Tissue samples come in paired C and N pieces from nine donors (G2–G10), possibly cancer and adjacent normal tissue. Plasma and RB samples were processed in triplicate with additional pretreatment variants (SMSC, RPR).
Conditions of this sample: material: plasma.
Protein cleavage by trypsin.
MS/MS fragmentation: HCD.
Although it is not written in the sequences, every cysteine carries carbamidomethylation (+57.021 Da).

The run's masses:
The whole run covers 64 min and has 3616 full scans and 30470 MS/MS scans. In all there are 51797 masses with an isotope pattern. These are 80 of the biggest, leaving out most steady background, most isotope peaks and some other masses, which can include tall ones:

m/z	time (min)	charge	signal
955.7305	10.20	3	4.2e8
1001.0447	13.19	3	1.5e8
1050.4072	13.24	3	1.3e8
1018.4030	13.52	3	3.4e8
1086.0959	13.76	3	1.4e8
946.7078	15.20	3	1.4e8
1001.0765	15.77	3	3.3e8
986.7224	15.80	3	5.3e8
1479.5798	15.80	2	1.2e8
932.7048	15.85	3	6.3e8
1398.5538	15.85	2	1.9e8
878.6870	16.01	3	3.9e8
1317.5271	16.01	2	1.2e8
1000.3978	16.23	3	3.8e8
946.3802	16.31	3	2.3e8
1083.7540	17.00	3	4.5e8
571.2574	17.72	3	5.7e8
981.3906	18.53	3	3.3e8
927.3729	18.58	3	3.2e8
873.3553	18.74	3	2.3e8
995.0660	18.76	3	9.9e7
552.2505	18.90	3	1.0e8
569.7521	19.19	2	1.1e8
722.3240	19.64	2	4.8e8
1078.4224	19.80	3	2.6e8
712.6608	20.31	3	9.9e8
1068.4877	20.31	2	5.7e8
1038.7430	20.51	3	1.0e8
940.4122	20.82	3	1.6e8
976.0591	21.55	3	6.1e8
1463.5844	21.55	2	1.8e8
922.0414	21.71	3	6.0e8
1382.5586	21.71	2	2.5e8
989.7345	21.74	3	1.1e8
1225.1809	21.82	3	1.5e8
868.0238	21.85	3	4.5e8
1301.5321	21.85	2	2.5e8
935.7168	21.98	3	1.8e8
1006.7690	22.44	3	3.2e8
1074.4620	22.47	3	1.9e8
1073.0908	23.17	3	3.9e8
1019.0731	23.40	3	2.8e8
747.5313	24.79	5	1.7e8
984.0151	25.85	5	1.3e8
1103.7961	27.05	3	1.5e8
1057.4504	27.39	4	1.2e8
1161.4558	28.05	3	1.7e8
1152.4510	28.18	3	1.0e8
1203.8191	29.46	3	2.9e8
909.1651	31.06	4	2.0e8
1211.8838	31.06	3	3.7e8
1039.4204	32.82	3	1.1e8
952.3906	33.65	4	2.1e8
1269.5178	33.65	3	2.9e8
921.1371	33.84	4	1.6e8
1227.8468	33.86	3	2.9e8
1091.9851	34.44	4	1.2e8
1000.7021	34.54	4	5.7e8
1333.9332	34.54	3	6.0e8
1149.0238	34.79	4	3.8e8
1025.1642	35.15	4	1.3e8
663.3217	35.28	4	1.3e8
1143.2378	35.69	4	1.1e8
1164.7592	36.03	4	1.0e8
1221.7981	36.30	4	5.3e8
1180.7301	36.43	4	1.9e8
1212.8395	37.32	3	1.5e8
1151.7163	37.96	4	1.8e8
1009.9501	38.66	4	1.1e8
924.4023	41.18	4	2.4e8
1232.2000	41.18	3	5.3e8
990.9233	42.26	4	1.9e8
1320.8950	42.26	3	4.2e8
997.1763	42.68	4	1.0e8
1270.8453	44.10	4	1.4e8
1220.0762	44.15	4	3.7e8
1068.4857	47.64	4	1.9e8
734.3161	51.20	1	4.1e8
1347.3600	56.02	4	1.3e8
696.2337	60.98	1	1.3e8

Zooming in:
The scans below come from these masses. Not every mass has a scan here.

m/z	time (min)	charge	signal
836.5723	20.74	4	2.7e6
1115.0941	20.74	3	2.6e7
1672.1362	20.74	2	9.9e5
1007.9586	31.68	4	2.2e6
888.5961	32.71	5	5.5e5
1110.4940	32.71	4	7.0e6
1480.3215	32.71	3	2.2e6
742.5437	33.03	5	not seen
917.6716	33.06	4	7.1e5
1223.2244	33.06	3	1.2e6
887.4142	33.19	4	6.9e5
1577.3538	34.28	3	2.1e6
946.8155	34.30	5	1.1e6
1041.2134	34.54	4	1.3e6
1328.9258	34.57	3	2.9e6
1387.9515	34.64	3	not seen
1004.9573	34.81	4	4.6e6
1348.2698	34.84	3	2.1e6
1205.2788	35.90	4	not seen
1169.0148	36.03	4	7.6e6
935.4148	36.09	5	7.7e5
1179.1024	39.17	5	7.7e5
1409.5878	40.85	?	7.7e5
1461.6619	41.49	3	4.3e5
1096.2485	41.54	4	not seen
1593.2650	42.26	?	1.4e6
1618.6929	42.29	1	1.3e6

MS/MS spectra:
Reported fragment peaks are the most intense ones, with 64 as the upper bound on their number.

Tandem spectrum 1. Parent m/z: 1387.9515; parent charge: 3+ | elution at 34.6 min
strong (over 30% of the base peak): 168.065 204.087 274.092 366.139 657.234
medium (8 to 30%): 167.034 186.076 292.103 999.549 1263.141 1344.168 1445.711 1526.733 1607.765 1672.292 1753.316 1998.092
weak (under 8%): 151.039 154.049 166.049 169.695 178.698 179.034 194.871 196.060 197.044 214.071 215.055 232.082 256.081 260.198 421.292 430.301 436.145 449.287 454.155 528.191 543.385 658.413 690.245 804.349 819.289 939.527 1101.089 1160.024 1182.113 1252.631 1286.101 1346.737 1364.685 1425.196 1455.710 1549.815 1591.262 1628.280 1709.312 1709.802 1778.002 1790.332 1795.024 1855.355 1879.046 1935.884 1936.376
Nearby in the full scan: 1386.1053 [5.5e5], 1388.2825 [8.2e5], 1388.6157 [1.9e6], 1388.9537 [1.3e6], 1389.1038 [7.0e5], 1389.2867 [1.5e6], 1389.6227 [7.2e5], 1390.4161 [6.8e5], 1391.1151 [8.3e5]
Assignment: VVLHPN[Glycan:HexNAc4Hex6NeuAc2]YSQVDIGLIK 90%
What each peak is: 168.065 [ox HexNAc-2H2O], 186.076 [ox HexNAc-H2O], 204.087 [ox HexNAc], 260.198 [y2], 274.092 [ox NeuAc-H2O], 292.103 [ox NeuAc], 366.139 [ox HexHexNAc], 421.292 [a4], 430.301 [y4], 449.287 [b4], 528.191 [ox Hex2HexNAc], 543.385 [y5], 657.234 [ox HexHexNAcNeuAc], 658.413 [y6], 999.549 [Y1++], 1101.089 [Y2++], 1182.113 [Y3++], 1252.631 [b11], 1263.141 [Y4++], 1344.168 [Y5++], 1346.737 [y12], 1795.024 [Y0], 1998.092 [Y1]

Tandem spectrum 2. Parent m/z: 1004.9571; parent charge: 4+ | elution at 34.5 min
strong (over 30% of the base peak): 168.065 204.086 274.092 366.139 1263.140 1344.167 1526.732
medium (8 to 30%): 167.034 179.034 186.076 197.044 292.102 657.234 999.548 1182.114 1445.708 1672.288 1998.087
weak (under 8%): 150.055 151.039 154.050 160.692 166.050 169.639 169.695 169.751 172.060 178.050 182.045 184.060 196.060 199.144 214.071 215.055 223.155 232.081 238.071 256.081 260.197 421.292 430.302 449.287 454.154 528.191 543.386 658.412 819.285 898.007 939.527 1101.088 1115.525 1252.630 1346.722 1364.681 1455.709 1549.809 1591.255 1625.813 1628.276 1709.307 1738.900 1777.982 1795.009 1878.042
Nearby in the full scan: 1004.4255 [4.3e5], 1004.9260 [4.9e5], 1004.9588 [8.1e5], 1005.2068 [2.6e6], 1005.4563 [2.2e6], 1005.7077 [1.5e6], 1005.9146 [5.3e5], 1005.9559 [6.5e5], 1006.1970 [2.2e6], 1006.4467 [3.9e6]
Assignment: VVLHPNYSQVDIGLIK with an N-glycan of about 2222 Da, composition not settled 90%
What each peak is: 168.065 [ox HexNAc-2H2O], 186.076 [ox HexNAc-H2O], 199.144 [b2], 204.086 [ox HexNAc], 260.197 [y2], 274.092 [ox NeuAc-H2O], 292.102 [ox NeuAc], 366.139 [ox HexHexNAc], 421.292 [a4], 430.302 [y4], 449.287 [b4], 528.191 [ox Hex2HexNAc], 543.386 [y5], 657.234 [ox HexHexNAcNeuAc], 658.412 [y6], 898.007 [Y0++], 999.548 [Y1++], 1101.088 [Y2++], 1182.114 [Y3++], 1252.630 [b11], 1263.140 [Y4++], 1344.167 [Y5++], 1346.722 [y12], 1795.009 [Y0], 1998.087 [Y1]

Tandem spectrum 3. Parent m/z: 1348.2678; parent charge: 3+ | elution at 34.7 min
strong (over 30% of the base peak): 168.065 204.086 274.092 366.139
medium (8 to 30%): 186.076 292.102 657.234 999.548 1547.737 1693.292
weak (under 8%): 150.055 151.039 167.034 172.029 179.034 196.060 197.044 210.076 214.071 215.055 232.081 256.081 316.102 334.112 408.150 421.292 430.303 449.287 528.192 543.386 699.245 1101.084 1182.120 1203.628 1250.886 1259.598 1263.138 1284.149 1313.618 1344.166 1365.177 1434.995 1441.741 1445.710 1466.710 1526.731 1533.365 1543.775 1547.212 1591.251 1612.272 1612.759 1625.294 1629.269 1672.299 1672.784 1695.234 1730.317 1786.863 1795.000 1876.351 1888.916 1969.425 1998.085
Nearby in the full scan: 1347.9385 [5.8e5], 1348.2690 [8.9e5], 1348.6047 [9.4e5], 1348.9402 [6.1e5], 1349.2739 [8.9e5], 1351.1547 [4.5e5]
Assignment: VVLHPN[Glycan:HexNAc5Hex4NeuAc2]YSQVDIGLIK as its M+2 isotope 90%
What each peak is: 168.065 [ox HexNAc-2H2O], 186.076 [ox HexNAc-H2O], 204.086 [ox HexNAc], 274.092 [ox NeuAc-H2O], 292.102 [ox NeuAc], 366.139 [ox HexHexNAc], 421.292 [a4], 430.303 [y4], 449.287 [b4], 528.192 [ox Hex2HexNAc], 543.386 [y5], 657.234 [ox HexHexNAcNeuAc], 999.548 [Y1++], 1101.084 [Y2++], 1182.120 [Y3++], 1263.138 [Y4++], 1344.166 [Y5++], 1795.000 [Y0], 1998.085 [Y1]

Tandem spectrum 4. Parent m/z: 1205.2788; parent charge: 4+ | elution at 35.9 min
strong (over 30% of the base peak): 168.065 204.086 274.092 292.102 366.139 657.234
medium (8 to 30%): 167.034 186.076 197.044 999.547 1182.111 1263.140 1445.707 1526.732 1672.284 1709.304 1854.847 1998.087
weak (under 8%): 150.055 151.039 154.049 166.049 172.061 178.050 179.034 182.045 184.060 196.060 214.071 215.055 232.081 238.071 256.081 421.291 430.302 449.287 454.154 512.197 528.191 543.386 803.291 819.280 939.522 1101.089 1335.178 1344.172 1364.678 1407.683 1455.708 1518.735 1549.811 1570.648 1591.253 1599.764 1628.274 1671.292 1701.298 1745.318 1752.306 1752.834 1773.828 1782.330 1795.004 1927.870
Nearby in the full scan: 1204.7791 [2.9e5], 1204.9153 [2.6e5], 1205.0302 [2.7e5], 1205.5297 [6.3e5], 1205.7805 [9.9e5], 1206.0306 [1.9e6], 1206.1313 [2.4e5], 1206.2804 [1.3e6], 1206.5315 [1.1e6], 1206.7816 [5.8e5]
Assignment: VVLHPNYSQVDIGLIK, glycosylated (about 3023 Da of glycan, composition uncertain) 90%
What each peak is: 168.065 [ox HexNAc-2H2O], 186.076 [ox HexNAc-H2O], 204.086 [ox HexNAc], 274.092 [ox NeuAc-H2O], 292.102 [ox NeuAc], 366.139 [ox HexHexNAc], 421.291 [a4], 430.302 [y4], 449.287 [b4], 528.191 [ox Hex2HexNAc], 543.386 [y5], 657.234 [ox HexHexNAcNeuAc], 999.547 [Y1++], 1101.089 [Y2++], 1182.111 [Y3++], 1263.140 [Y4++], 1344.172 [Y5++], 1795.004 [Y0], 1998.087 [Y1]

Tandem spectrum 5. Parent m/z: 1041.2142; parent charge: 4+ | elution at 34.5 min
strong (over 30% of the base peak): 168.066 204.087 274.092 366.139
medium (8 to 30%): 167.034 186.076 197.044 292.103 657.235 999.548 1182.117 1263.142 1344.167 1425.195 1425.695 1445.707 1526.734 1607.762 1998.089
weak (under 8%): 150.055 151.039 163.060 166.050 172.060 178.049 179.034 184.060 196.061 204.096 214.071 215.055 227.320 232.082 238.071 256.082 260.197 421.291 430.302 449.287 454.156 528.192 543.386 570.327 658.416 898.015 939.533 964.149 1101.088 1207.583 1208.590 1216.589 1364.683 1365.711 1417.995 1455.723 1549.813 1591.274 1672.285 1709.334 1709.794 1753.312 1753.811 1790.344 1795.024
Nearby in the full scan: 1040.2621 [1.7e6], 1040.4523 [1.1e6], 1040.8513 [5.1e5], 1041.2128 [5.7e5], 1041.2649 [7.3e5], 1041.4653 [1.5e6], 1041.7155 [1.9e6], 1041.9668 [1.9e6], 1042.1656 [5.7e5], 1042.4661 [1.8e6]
Assignment: VVLHPN[Glycan:HexNAc4Hex6NeuAc2]YSQVDIGLIK 90%
What each peak is: 168.066 [ox HexNAc-2H2O], 186.076 [ox HexNAc-H2O], 204.087 [ox HexNAc], 260.197 [y2], 274.092 [ox NeuAc-H2O], 292.103 [ox NeuAc], 366.139 [ox HexHexNAc], 421.291 [a4], 430.302 [y4], 449.287 [b4], 528.192 [ox Hex2HexNAc], 543.386 [y5], 657.235 [ox HexHexNAcNeuAc], 658.416 [y6], 898.015 [Y0++], 999.548 [Y1++], 1101.088 [Y2++], 1182.117 [Y3++], 1263.142 [Y4++], 1344.167 [Y5++], 1365.711 [b12], 1795.024 [Y0], 1998.089 [Y1]

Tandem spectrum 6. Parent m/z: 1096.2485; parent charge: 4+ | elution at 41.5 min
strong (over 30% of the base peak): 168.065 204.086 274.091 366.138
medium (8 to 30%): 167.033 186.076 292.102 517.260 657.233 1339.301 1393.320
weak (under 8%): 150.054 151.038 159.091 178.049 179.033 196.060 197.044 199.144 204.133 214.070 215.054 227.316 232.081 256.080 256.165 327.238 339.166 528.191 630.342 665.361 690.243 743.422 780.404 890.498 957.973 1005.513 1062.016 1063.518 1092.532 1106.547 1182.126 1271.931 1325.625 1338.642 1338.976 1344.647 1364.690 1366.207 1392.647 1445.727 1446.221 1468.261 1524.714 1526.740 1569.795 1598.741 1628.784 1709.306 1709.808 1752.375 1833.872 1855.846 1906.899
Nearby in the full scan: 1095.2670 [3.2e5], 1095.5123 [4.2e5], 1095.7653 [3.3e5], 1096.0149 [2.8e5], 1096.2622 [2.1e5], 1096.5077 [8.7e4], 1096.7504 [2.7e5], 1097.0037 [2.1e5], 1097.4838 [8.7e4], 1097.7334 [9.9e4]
Assignment: VVGVPYQGNATALFILPSEGK, glycosylated (about 2222 Da of glycan, composition uncertain) 90%
What each peak is: 168.065 [ox HexNAc-2H2O], 186.076 [ox HexNAc-H2O], 199.144 [b2], 204.086 [ox HexNAc], 204.133 [y2], 256.165 [b3], 274.091 [ox NeuAc-H2O], 292.102 [ox NeuAc], 366.138 [ox HexHexNAc], 517.260 [y5], 528.191 [ox Hex2HexNAc], 630.342 [y6], 657.233 [ox HexHexNAcNeuAc], 890.498 [y8], 1182.126 [Y1++], 1364.690 [Y3++], 1445.727 [Y4++], 1446.221 [Y4++ M+1], 1526.740 [Y5++]

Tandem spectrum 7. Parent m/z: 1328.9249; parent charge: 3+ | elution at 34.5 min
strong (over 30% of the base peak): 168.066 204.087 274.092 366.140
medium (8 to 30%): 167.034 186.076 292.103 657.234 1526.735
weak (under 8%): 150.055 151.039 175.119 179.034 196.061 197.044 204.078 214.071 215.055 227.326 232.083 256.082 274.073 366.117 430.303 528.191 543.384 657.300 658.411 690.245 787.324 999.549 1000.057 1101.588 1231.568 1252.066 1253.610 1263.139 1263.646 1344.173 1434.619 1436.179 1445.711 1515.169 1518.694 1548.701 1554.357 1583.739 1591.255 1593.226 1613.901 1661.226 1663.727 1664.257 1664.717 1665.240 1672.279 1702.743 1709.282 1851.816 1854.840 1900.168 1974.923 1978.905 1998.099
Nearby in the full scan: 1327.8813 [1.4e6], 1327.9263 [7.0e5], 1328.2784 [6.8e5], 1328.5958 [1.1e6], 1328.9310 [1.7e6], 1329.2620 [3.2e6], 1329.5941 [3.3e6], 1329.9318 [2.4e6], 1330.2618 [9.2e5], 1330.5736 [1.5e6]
Assignment: VVLHPNYSQVDIGLIK, glycosylated (about 2189 Da of glycan, composition uncertain), taking the precursor as the M+1 isotope peak 90%
What each peak is: 168.066 [ox HexNAc-2H2O], 186.076 [ox HexNAc-H2O], 204.087 [ox HexNAc], 366.140 [ox HexHexNAc], 430.303 [y4], 528.191 [ox Hex2HexNAc], 543.384 [y5], 658.411 [y6], 999.549 [Y1++], 1000.057 [Y1++ M+1], 1263.139 [Y4++], 1263.646 [Y4++ M+1], 1344.173 [Y5++], 1998.099 [Y1]

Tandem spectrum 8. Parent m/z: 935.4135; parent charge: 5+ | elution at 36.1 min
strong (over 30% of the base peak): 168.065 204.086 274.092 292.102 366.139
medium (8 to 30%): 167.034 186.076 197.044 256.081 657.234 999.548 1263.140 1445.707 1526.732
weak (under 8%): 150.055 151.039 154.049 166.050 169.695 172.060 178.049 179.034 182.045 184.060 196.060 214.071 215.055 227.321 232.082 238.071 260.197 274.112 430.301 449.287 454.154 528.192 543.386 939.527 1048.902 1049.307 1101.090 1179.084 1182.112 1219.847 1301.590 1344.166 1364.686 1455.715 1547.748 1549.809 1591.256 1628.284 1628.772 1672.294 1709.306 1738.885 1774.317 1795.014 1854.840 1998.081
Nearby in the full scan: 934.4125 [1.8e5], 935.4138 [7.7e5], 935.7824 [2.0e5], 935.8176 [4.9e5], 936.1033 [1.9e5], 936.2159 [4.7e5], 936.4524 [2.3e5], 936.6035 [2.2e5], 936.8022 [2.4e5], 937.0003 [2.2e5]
Assignment: VVLHPNYSQVDIGLIK, glycosylated (about 2878 Da of glycan, composition uncertain) 90%
What each peak is: 168.065 [ox HexNAc-2H2O], 186.076 [ox HexNAc-H2O], 204.086 [ox HexNAc], 260.197 [y2], 274.092 [ox NeuAc-H2O], 292.102 [ox NeuAc], 366.139 [ox HexHexNAc], 430.301 [y4], 449.287 [b4], 528.192 [ox Hex2HexNAc], 543.386 [y5], 657.234 [ox HexHexNAcNeuAc], 999.548 [Y1++], 1101.090 [Y2++], 1182.112 [Y3++], 1263.140 [Y4++], 1344.166 [Y5++], 1795.014 [Y0], 1998.081 [Y1]

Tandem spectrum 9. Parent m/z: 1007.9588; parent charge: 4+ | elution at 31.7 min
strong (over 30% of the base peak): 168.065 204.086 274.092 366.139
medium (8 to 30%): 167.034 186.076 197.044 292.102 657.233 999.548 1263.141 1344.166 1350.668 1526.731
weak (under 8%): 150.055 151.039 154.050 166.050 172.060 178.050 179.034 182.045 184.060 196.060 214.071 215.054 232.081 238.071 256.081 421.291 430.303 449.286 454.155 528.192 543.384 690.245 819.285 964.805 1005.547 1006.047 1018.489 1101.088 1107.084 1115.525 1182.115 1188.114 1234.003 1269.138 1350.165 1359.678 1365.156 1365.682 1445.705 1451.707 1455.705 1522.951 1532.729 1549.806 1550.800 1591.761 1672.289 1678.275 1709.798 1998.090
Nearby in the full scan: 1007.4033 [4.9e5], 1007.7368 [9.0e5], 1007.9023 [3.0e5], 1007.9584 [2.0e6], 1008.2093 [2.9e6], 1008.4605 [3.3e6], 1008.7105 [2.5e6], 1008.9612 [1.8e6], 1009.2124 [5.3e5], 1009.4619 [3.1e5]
Assignment: VVLHPNYSQVDIGLIK plus an N-glycan near 2232 Da; its composition is open, taking the precursor as the M+2 isotope peak 90%
What each peak is: 168.065 [ox HexNAc-2H2O], 186.076 [ox HexNAc-H2O], 204.086 [ox HexNAc], 366.139 [ox HexHexNAc], 421.291 [a4], 430.303 [y4], 449.286 [b4], 528.192 [ox Hex2HexNAc], 543.384 [y5], 999.548 [Y1++], 1101.088 [Y2++], 1182.115 [Y3++], 1263.141 [Y4++], 1344.166 [Y5++], 1998.090 [Y1]

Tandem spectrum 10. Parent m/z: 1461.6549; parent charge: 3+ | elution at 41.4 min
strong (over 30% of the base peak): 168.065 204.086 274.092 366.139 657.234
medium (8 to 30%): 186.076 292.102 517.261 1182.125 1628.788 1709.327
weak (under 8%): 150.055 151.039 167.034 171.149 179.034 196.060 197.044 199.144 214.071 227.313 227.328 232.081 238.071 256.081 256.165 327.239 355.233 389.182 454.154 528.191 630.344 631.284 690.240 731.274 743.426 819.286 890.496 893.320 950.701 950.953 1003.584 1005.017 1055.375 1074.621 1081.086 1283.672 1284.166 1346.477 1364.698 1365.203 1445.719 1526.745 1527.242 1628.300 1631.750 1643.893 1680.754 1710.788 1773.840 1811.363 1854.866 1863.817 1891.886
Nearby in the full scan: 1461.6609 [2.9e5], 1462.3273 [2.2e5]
Assignment: VVGVPYQGNATALFILPSEGK carrying about 2223 Da of N-glycan of unsettled composition 90%
What each peak is: 168.065 [ox HexNAc-2H2O], 171.149 [a2], 186.076 [ox HexNAc-H2O], 199.144 [b2], 204.086 [ox HexNAc], 256.165 [b3], 327.239 [a4], 355.233 [b4], 366.139 [ox HexHexNAc], 389.182 [int. PYQ], 517.261 [y5], 528.191 [ox Hex2HexNAc], 630.344 [y6], 631.284 [int. PYQGNA], 743.426 [y7], 890.496 [y8], 1003.584 [y9], 1074.621 [y10], 1182.125 [Y1++], 1283.672 [Y2++], 1284.166 [Y2++ M+1], 1364.698 [Y3++], 1365.203 [Y3++ M+1], 1445.719 [Y4++], 1526.745 [Y5++], 1527.242 [Y5++ M+1]

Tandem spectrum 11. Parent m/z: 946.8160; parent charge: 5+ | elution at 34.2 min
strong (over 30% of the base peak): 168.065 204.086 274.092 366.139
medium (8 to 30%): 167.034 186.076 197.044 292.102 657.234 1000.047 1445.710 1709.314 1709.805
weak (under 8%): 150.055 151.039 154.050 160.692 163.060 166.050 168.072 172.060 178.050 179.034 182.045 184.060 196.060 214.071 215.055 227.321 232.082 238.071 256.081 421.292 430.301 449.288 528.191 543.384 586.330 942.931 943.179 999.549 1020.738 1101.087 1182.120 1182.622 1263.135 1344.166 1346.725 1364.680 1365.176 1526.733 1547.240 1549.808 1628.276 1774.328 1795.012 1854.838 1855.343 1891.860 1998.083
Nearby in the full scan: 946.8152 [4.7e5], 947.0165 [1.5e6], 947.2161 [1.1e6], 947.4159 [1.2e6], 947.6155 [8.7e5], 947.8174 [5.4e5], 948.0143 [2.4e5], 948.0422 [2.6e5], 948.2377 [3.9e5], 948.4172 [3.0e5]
Assignment: VVLHPN[Glycan:HexNAc6Hex7NeuAc2]YSQVDIGLIK 90%
What each peak is: 168.065 [ox HexNAc-2H2O], 186.076 [ox HexNAc-H2O], 204.086 [ox HexNAc], 274.092 [ox NeuAc-H2O], 292.102 [ox NeuAc], 366.139 [ox HexHexNAc], 421.292 [a4], 430.301 [y4], 449.288 [b4], 528.191 [ox Hex2HexNAc], 543.384 [y5], 657.234 [ox HexHexNAcNeuAc], 999.549 [Y1++], 1000.047 [Y1++ M+1], 1101.087 [Y2++], 1182.120 [Y3++], 1182.622 [Y3++ M+1], 1263.135 [Y4++], 1344.166 [Y5++], 1346.725 [y12], 1795.012 [Y0], 1998.083 [Y1]

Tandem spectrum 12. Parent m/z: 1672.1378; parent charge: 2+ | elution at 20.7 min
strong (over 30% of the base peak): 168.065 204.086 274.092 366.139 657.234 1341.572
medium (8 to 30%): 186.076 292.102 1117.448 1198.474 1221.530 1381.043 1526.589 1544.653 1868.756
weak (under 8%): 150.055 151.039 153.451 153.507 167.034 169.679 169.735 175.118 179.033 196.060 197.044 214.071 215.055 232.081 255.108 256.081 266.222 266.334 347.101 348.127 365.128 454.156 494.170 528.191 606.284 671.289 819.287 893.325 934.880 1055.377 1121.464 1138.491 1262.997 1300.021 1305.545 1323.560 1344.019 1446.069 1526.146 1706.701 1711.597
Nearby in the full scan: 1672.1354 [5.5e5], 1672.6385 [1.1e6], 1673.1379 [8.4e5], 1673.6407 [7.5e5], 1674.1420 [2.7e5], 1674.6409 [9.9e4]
Assignment: FGCEIENN[Glycan:HexNAc4Hex5NeuAc2]R 90%
What each peak is: 168.065 [ox HexNAc-2H2O], 175.118 [y1], 186.076 [ox HexNAc-H2O], 204.086 [ox HexNAc], 274.092 [ox NeuAc-H2O], 292.102 [ox NeuAc], 347.101 [int. GCE], 365.128 [b3], 366.139 [ox HexHexNAc], 494.170 [b4], 528.191 [ox Hex2HexNAc], 657.234 [ox HexHexNAcNeuAc], 671.289 [Y1++], 934.880 [Y4++], 1138.491 [Y0], 1341.572 [Y1], 1544.653 [Y2], 1706.701 [Y3], 1868.756 [Y4]

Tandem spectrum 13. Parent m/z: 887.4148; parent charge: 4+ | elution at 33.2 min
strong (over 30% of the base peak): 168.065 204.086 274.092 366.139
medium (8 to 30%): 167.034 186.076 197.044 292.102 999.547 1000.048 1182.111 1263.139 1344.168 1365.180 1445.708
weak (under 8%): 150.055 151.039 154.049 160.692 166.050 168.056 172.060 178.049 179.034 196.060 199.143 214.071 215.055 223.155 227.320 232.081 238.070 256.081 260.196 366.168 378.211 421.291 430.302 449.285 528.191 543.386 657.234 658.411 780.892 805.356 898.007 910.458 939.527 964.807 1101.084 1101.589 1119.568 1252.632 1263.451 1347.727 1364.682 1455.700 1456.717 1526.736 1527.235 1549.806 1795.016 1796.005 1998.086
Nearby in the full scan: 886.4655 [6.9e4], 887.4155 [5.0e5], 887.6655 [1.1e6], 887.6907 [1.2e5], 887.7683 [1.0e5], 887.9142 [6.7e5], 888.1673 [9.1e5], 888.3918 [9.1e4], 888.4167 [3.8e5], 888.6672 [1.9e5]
Assignment: VVLHPN[Glycan:HexNAc4Hex4NeuAc1]YSQVDIGLIK 90%
What each peak is: 168.065 [ox HexNAc-2H2O], 186.076 [ox HexNAc-H2O], 199.143 [b2], 204.086 [ox HexNAc], 260.196 [y2], 274.092 [ox NeuAc-H2O], 292.102 [ox NeuAc], 366.139 [ox HexHexNAc], 421.291 [a4], 430.302 [y4], 449.285 [b4], 528.191 [ox Hex2HexNAc], 543.386 [y5], 657.234 [ox HexHexNAcNeuAc], 658.411 [y6], 898.007 [Y0++], 999.547 [Y1++], 1000.048 [Y1++ M+1], 1101.084 [Y2++], 1101.589 [Y2++ M+1], 1182.111 [Y3++], 1252.632 [b11], 1263.139 [Y4++], 1344.168 [Y5++], 1795.016 [Y0], 1998.086 [Y1]

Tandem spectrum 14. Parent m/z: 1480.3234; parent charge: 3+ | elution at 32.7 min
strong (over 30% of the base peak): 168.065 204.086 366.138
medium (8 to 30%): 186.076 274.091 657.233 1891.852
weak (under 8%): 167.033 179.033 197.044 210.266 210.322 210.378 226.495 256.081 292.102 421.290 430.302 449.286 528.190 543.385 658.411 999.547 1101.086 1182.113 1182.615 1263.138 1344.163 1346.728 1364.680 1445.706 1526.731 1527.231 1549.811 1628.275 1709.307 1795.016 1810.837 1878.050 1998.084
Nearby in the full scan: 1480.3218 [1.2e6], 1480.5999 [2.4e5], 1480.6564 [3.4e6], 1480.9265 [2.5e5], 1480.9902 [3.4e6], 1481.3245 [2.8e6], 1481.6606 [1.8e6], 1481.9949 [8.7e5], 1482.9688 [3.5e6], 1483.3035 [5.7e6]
Assignment: VVLHPN[Glycan:HexNAc6Hex7NeuAc1]YSQVDIGLIK 90%
What each peak is: 168.065 [ox HexNAc-2H2O], 186.076 [ox HexNAc-H2O], 204.086 [ox HexNAc], 274.091 [ox NeuAc-H2O], 292.102 [ox NeuAc], 366.138 [ox HexHexNAc], 421.290 [a4], 430.302 [y4], 449.286 [b4], 528.190 [ox Hex2HexNAc], 543.385 [y5], 657.233 [ox HexHexNAcNeuAc], 658.411 [y6], 999.547 [Y1++], 1101.086 [Y2++], 1182.113 [Y3++], 1182.615 [Y3++ M+1], 1263.138 [Y4++], 1344.163 [Y5++], 1346.728 [y12], 1795.016 [Y0], 1998.084 [Y1]

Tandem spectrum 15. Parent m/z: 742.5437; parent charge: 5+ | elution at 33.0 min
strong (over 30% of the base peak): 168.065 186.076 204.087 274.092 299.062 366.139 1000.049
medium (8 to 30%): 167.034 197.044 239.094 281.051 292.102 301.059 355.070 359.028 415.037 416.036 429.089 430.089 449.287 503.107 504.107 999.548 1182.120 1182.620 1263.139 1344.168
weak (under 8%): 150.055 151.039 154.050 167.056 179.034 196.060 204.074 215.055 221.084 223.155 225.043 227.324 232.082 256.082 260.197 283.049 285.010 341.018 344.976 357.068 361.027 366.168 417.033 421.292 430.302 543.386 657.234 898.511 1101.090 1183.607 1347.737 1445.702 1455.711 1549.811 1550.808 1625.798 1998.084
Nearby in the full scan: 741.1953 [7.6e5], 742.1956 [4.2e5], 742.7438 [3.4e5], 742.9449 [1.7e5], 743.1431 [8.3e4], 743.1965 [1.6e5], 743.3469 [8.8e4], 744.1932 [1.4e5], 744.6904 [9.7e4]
Assignment: VVLHPN[Glycan:HexNAc4Hex5NeuAc1]YSQVDIGLIK 90%
What each peak is: 168.065 [ox HexNAc-2H2O], 186.076 [ox HexNAc-H2O], 204.087 [ox HexNAc], 260.197 [y2], 274.092 [ox NeuAc-H2O], 292.102 [ox NeuAc], 366.139 [ox HexHexNAc], 421.292 [a4], 430.302 [y4], 449.287 [b4], 543.386 [y5], 657.234 [ox HexHexNAcNeuAc], 999.548 [Y1++], 1000.049 [Y1++ M+1], 1101.090 [Y2++], 1182.120 [Y3++], 1182.620 [Y3++ M+1], 1263.139 [Y4++], 1344.168 [Y5++], 1998.084 [Y1]

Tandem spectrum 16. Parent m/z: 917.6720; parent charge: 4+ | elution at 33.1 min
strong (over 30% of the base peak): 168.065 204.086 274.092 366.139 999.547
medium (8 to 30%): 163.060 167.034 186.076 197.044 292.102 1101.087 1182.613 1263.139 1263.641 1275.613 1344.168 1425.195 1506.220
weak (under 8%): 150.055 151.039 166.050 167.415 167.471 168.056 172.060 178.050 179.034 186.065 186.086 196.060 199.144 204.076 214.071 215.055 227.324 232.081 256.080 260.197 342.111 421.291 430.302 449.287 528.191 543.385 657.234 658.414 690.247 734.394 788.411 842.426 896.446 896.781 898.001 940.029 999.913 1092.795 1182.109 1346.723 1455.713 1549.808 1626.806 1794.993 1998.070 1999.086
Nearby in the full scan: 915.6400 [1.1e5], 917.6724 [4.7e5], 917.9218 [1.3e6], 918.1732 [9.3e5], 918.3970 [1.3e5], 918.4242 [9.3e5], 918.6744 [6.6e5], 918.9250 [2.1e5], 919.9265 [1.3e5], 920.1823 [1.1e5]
Assignment: VVLHPN[Glycan:HexNAc3Hex6NeuAc1]YSQVDIGLIK 90%
What each peak is: 168.065 [ox HexNAc-2H2O], 186.076 [ox HexNAc-H2O], 199.144 [b2], 204.086 [ox HexNAc], 260.197 [y2], 274.092 [ox NeuAc-H2O], 292.102 [ox NeuAc], 366.139 [ox HexHexNAc], 421.291 [a4], 430.302 [y4], 449.287 [b4], 528.191 [ox Hex2HexNAc], 543.385 [y5], 657.234 [ox HexHexNAcNeuAc], 658.414 [y6], 734.394 [Y2+++], 788.411 [Y3+++], 842.426 [Y4+++], 896.446 [Y5+++], 896.781 [Y5+++ M+1], 898.001 [Y0++], 999.547 [Y1++], 1101.087 [Y2++], 1182.109 [Y3++], 1182.613 [Y3++ M+1], 1263.139 [Y4++], 1263.641 [Y4++ M+1], 1344.168 [Y5++], 1346.723 [y12], 1794.993 [Y0], 1998.070 [Y1], 1999.086 [Y1 M+1]

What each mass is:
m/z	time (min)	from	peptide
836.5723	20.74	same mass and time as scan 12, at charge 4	FGCEIENN[Glycan:HexNAc4Hex5NeuAc2]R
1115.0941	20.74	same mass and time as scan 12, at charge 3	FGCEIENN[Glycan:HexNAc4Hex5NeuAc2]R
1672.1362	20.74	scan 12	FGCEIENN[Glycan:HexNAc4Hex5NeuAc2]R
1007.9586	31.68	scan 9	VVLHPNYSQVDIGLIK with an N-glycan of about 2232 Da, composition not settled, taking the precursor as the M+2 isotope peak
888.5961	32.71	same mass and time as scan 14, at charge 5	VVLHPN[Glycan:HexNAc6Hex7NeuAc1]YSQVDIGLIK
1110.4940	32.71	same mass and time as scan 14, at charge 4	VVLHPN[Glycan:HexNAc6Hex7NeuAc1]YSQVDIGLIK
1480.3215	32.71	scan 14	VVLHPN[Glycan:HexNAc6Hex7NeuAc1]YSQVDIGLIK
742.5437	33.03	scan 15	VVLHPN[Glycan:HexNAc4Hex5NeuAc1]YSQVDIGLIK
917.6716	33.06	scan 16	VVLHPN[Glycan:HexNAc3Hex6NeuAc1]YSQVDIGLIK
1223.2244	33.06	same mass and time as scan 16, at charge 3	VVLHPN[Glycan:HexNAc3Hex6NeuAc1]YSQVDIGLIK
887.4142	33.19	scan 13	VVLHPN[Glycan:HexNAc4Hex4NeuAc1]YSQVDIGLIK
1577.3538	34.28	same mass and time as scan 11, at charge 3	VVLHPN[Glycan:HexNAc6Hex7NeuAc2]YSQVDIGLIK
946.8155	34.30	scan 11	VVLHPN[Glycan:HexNAc6Hex7NeuAc2]YSQVDIGLIK
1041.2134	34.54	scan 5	VVLHPN[Glycan:HexNAc4Hex6NeuAc2]YSQVDIGLIK
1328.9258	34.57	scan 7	VVLHPNYSQVDIGLIK, glycosylated (about 2189 Da of glycan, composition uncertain), taking the precursor as the M+1 isotope peak
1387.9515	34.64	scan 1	VVLHPN[Glycan:HexNAc4Hex6NeuAc2]YSQVDIGLIK
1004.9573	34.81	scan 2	VVLHPNYSQVDIGLIK, glycosylated (about 2222 Da of glycan, composition uncertain)
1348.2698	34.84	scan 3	VVLHPN[Glycan:HexNAc5Hex4NeuAc2]YSQVDIGLIK as its M+2 isotope
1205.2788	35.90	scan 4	VVLHPNYSQVDIGLIK plus an N-glycan near 3023 Da; its composition is open
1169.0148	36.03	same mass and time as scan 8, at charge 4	VVLHPNYSQVDIGLIK with an N-glycan of about 2878 Da, composition not settled
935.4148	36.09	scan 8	VVLHPNYSQVDIGLIK, glycosylated (about 2878 Da of glycan, composition uncertain)
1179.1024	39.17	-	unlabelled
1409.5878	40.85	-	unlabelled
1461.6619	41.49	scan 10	VVGVPYQGNATALFILPSEGK, glycosylated (about 2223 Da of glycan, composition uncertain)
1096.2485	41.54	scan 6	VVGVPYQGNATALFILPSEGK carrying about 2222 Da of N-glycan of unsettled composition
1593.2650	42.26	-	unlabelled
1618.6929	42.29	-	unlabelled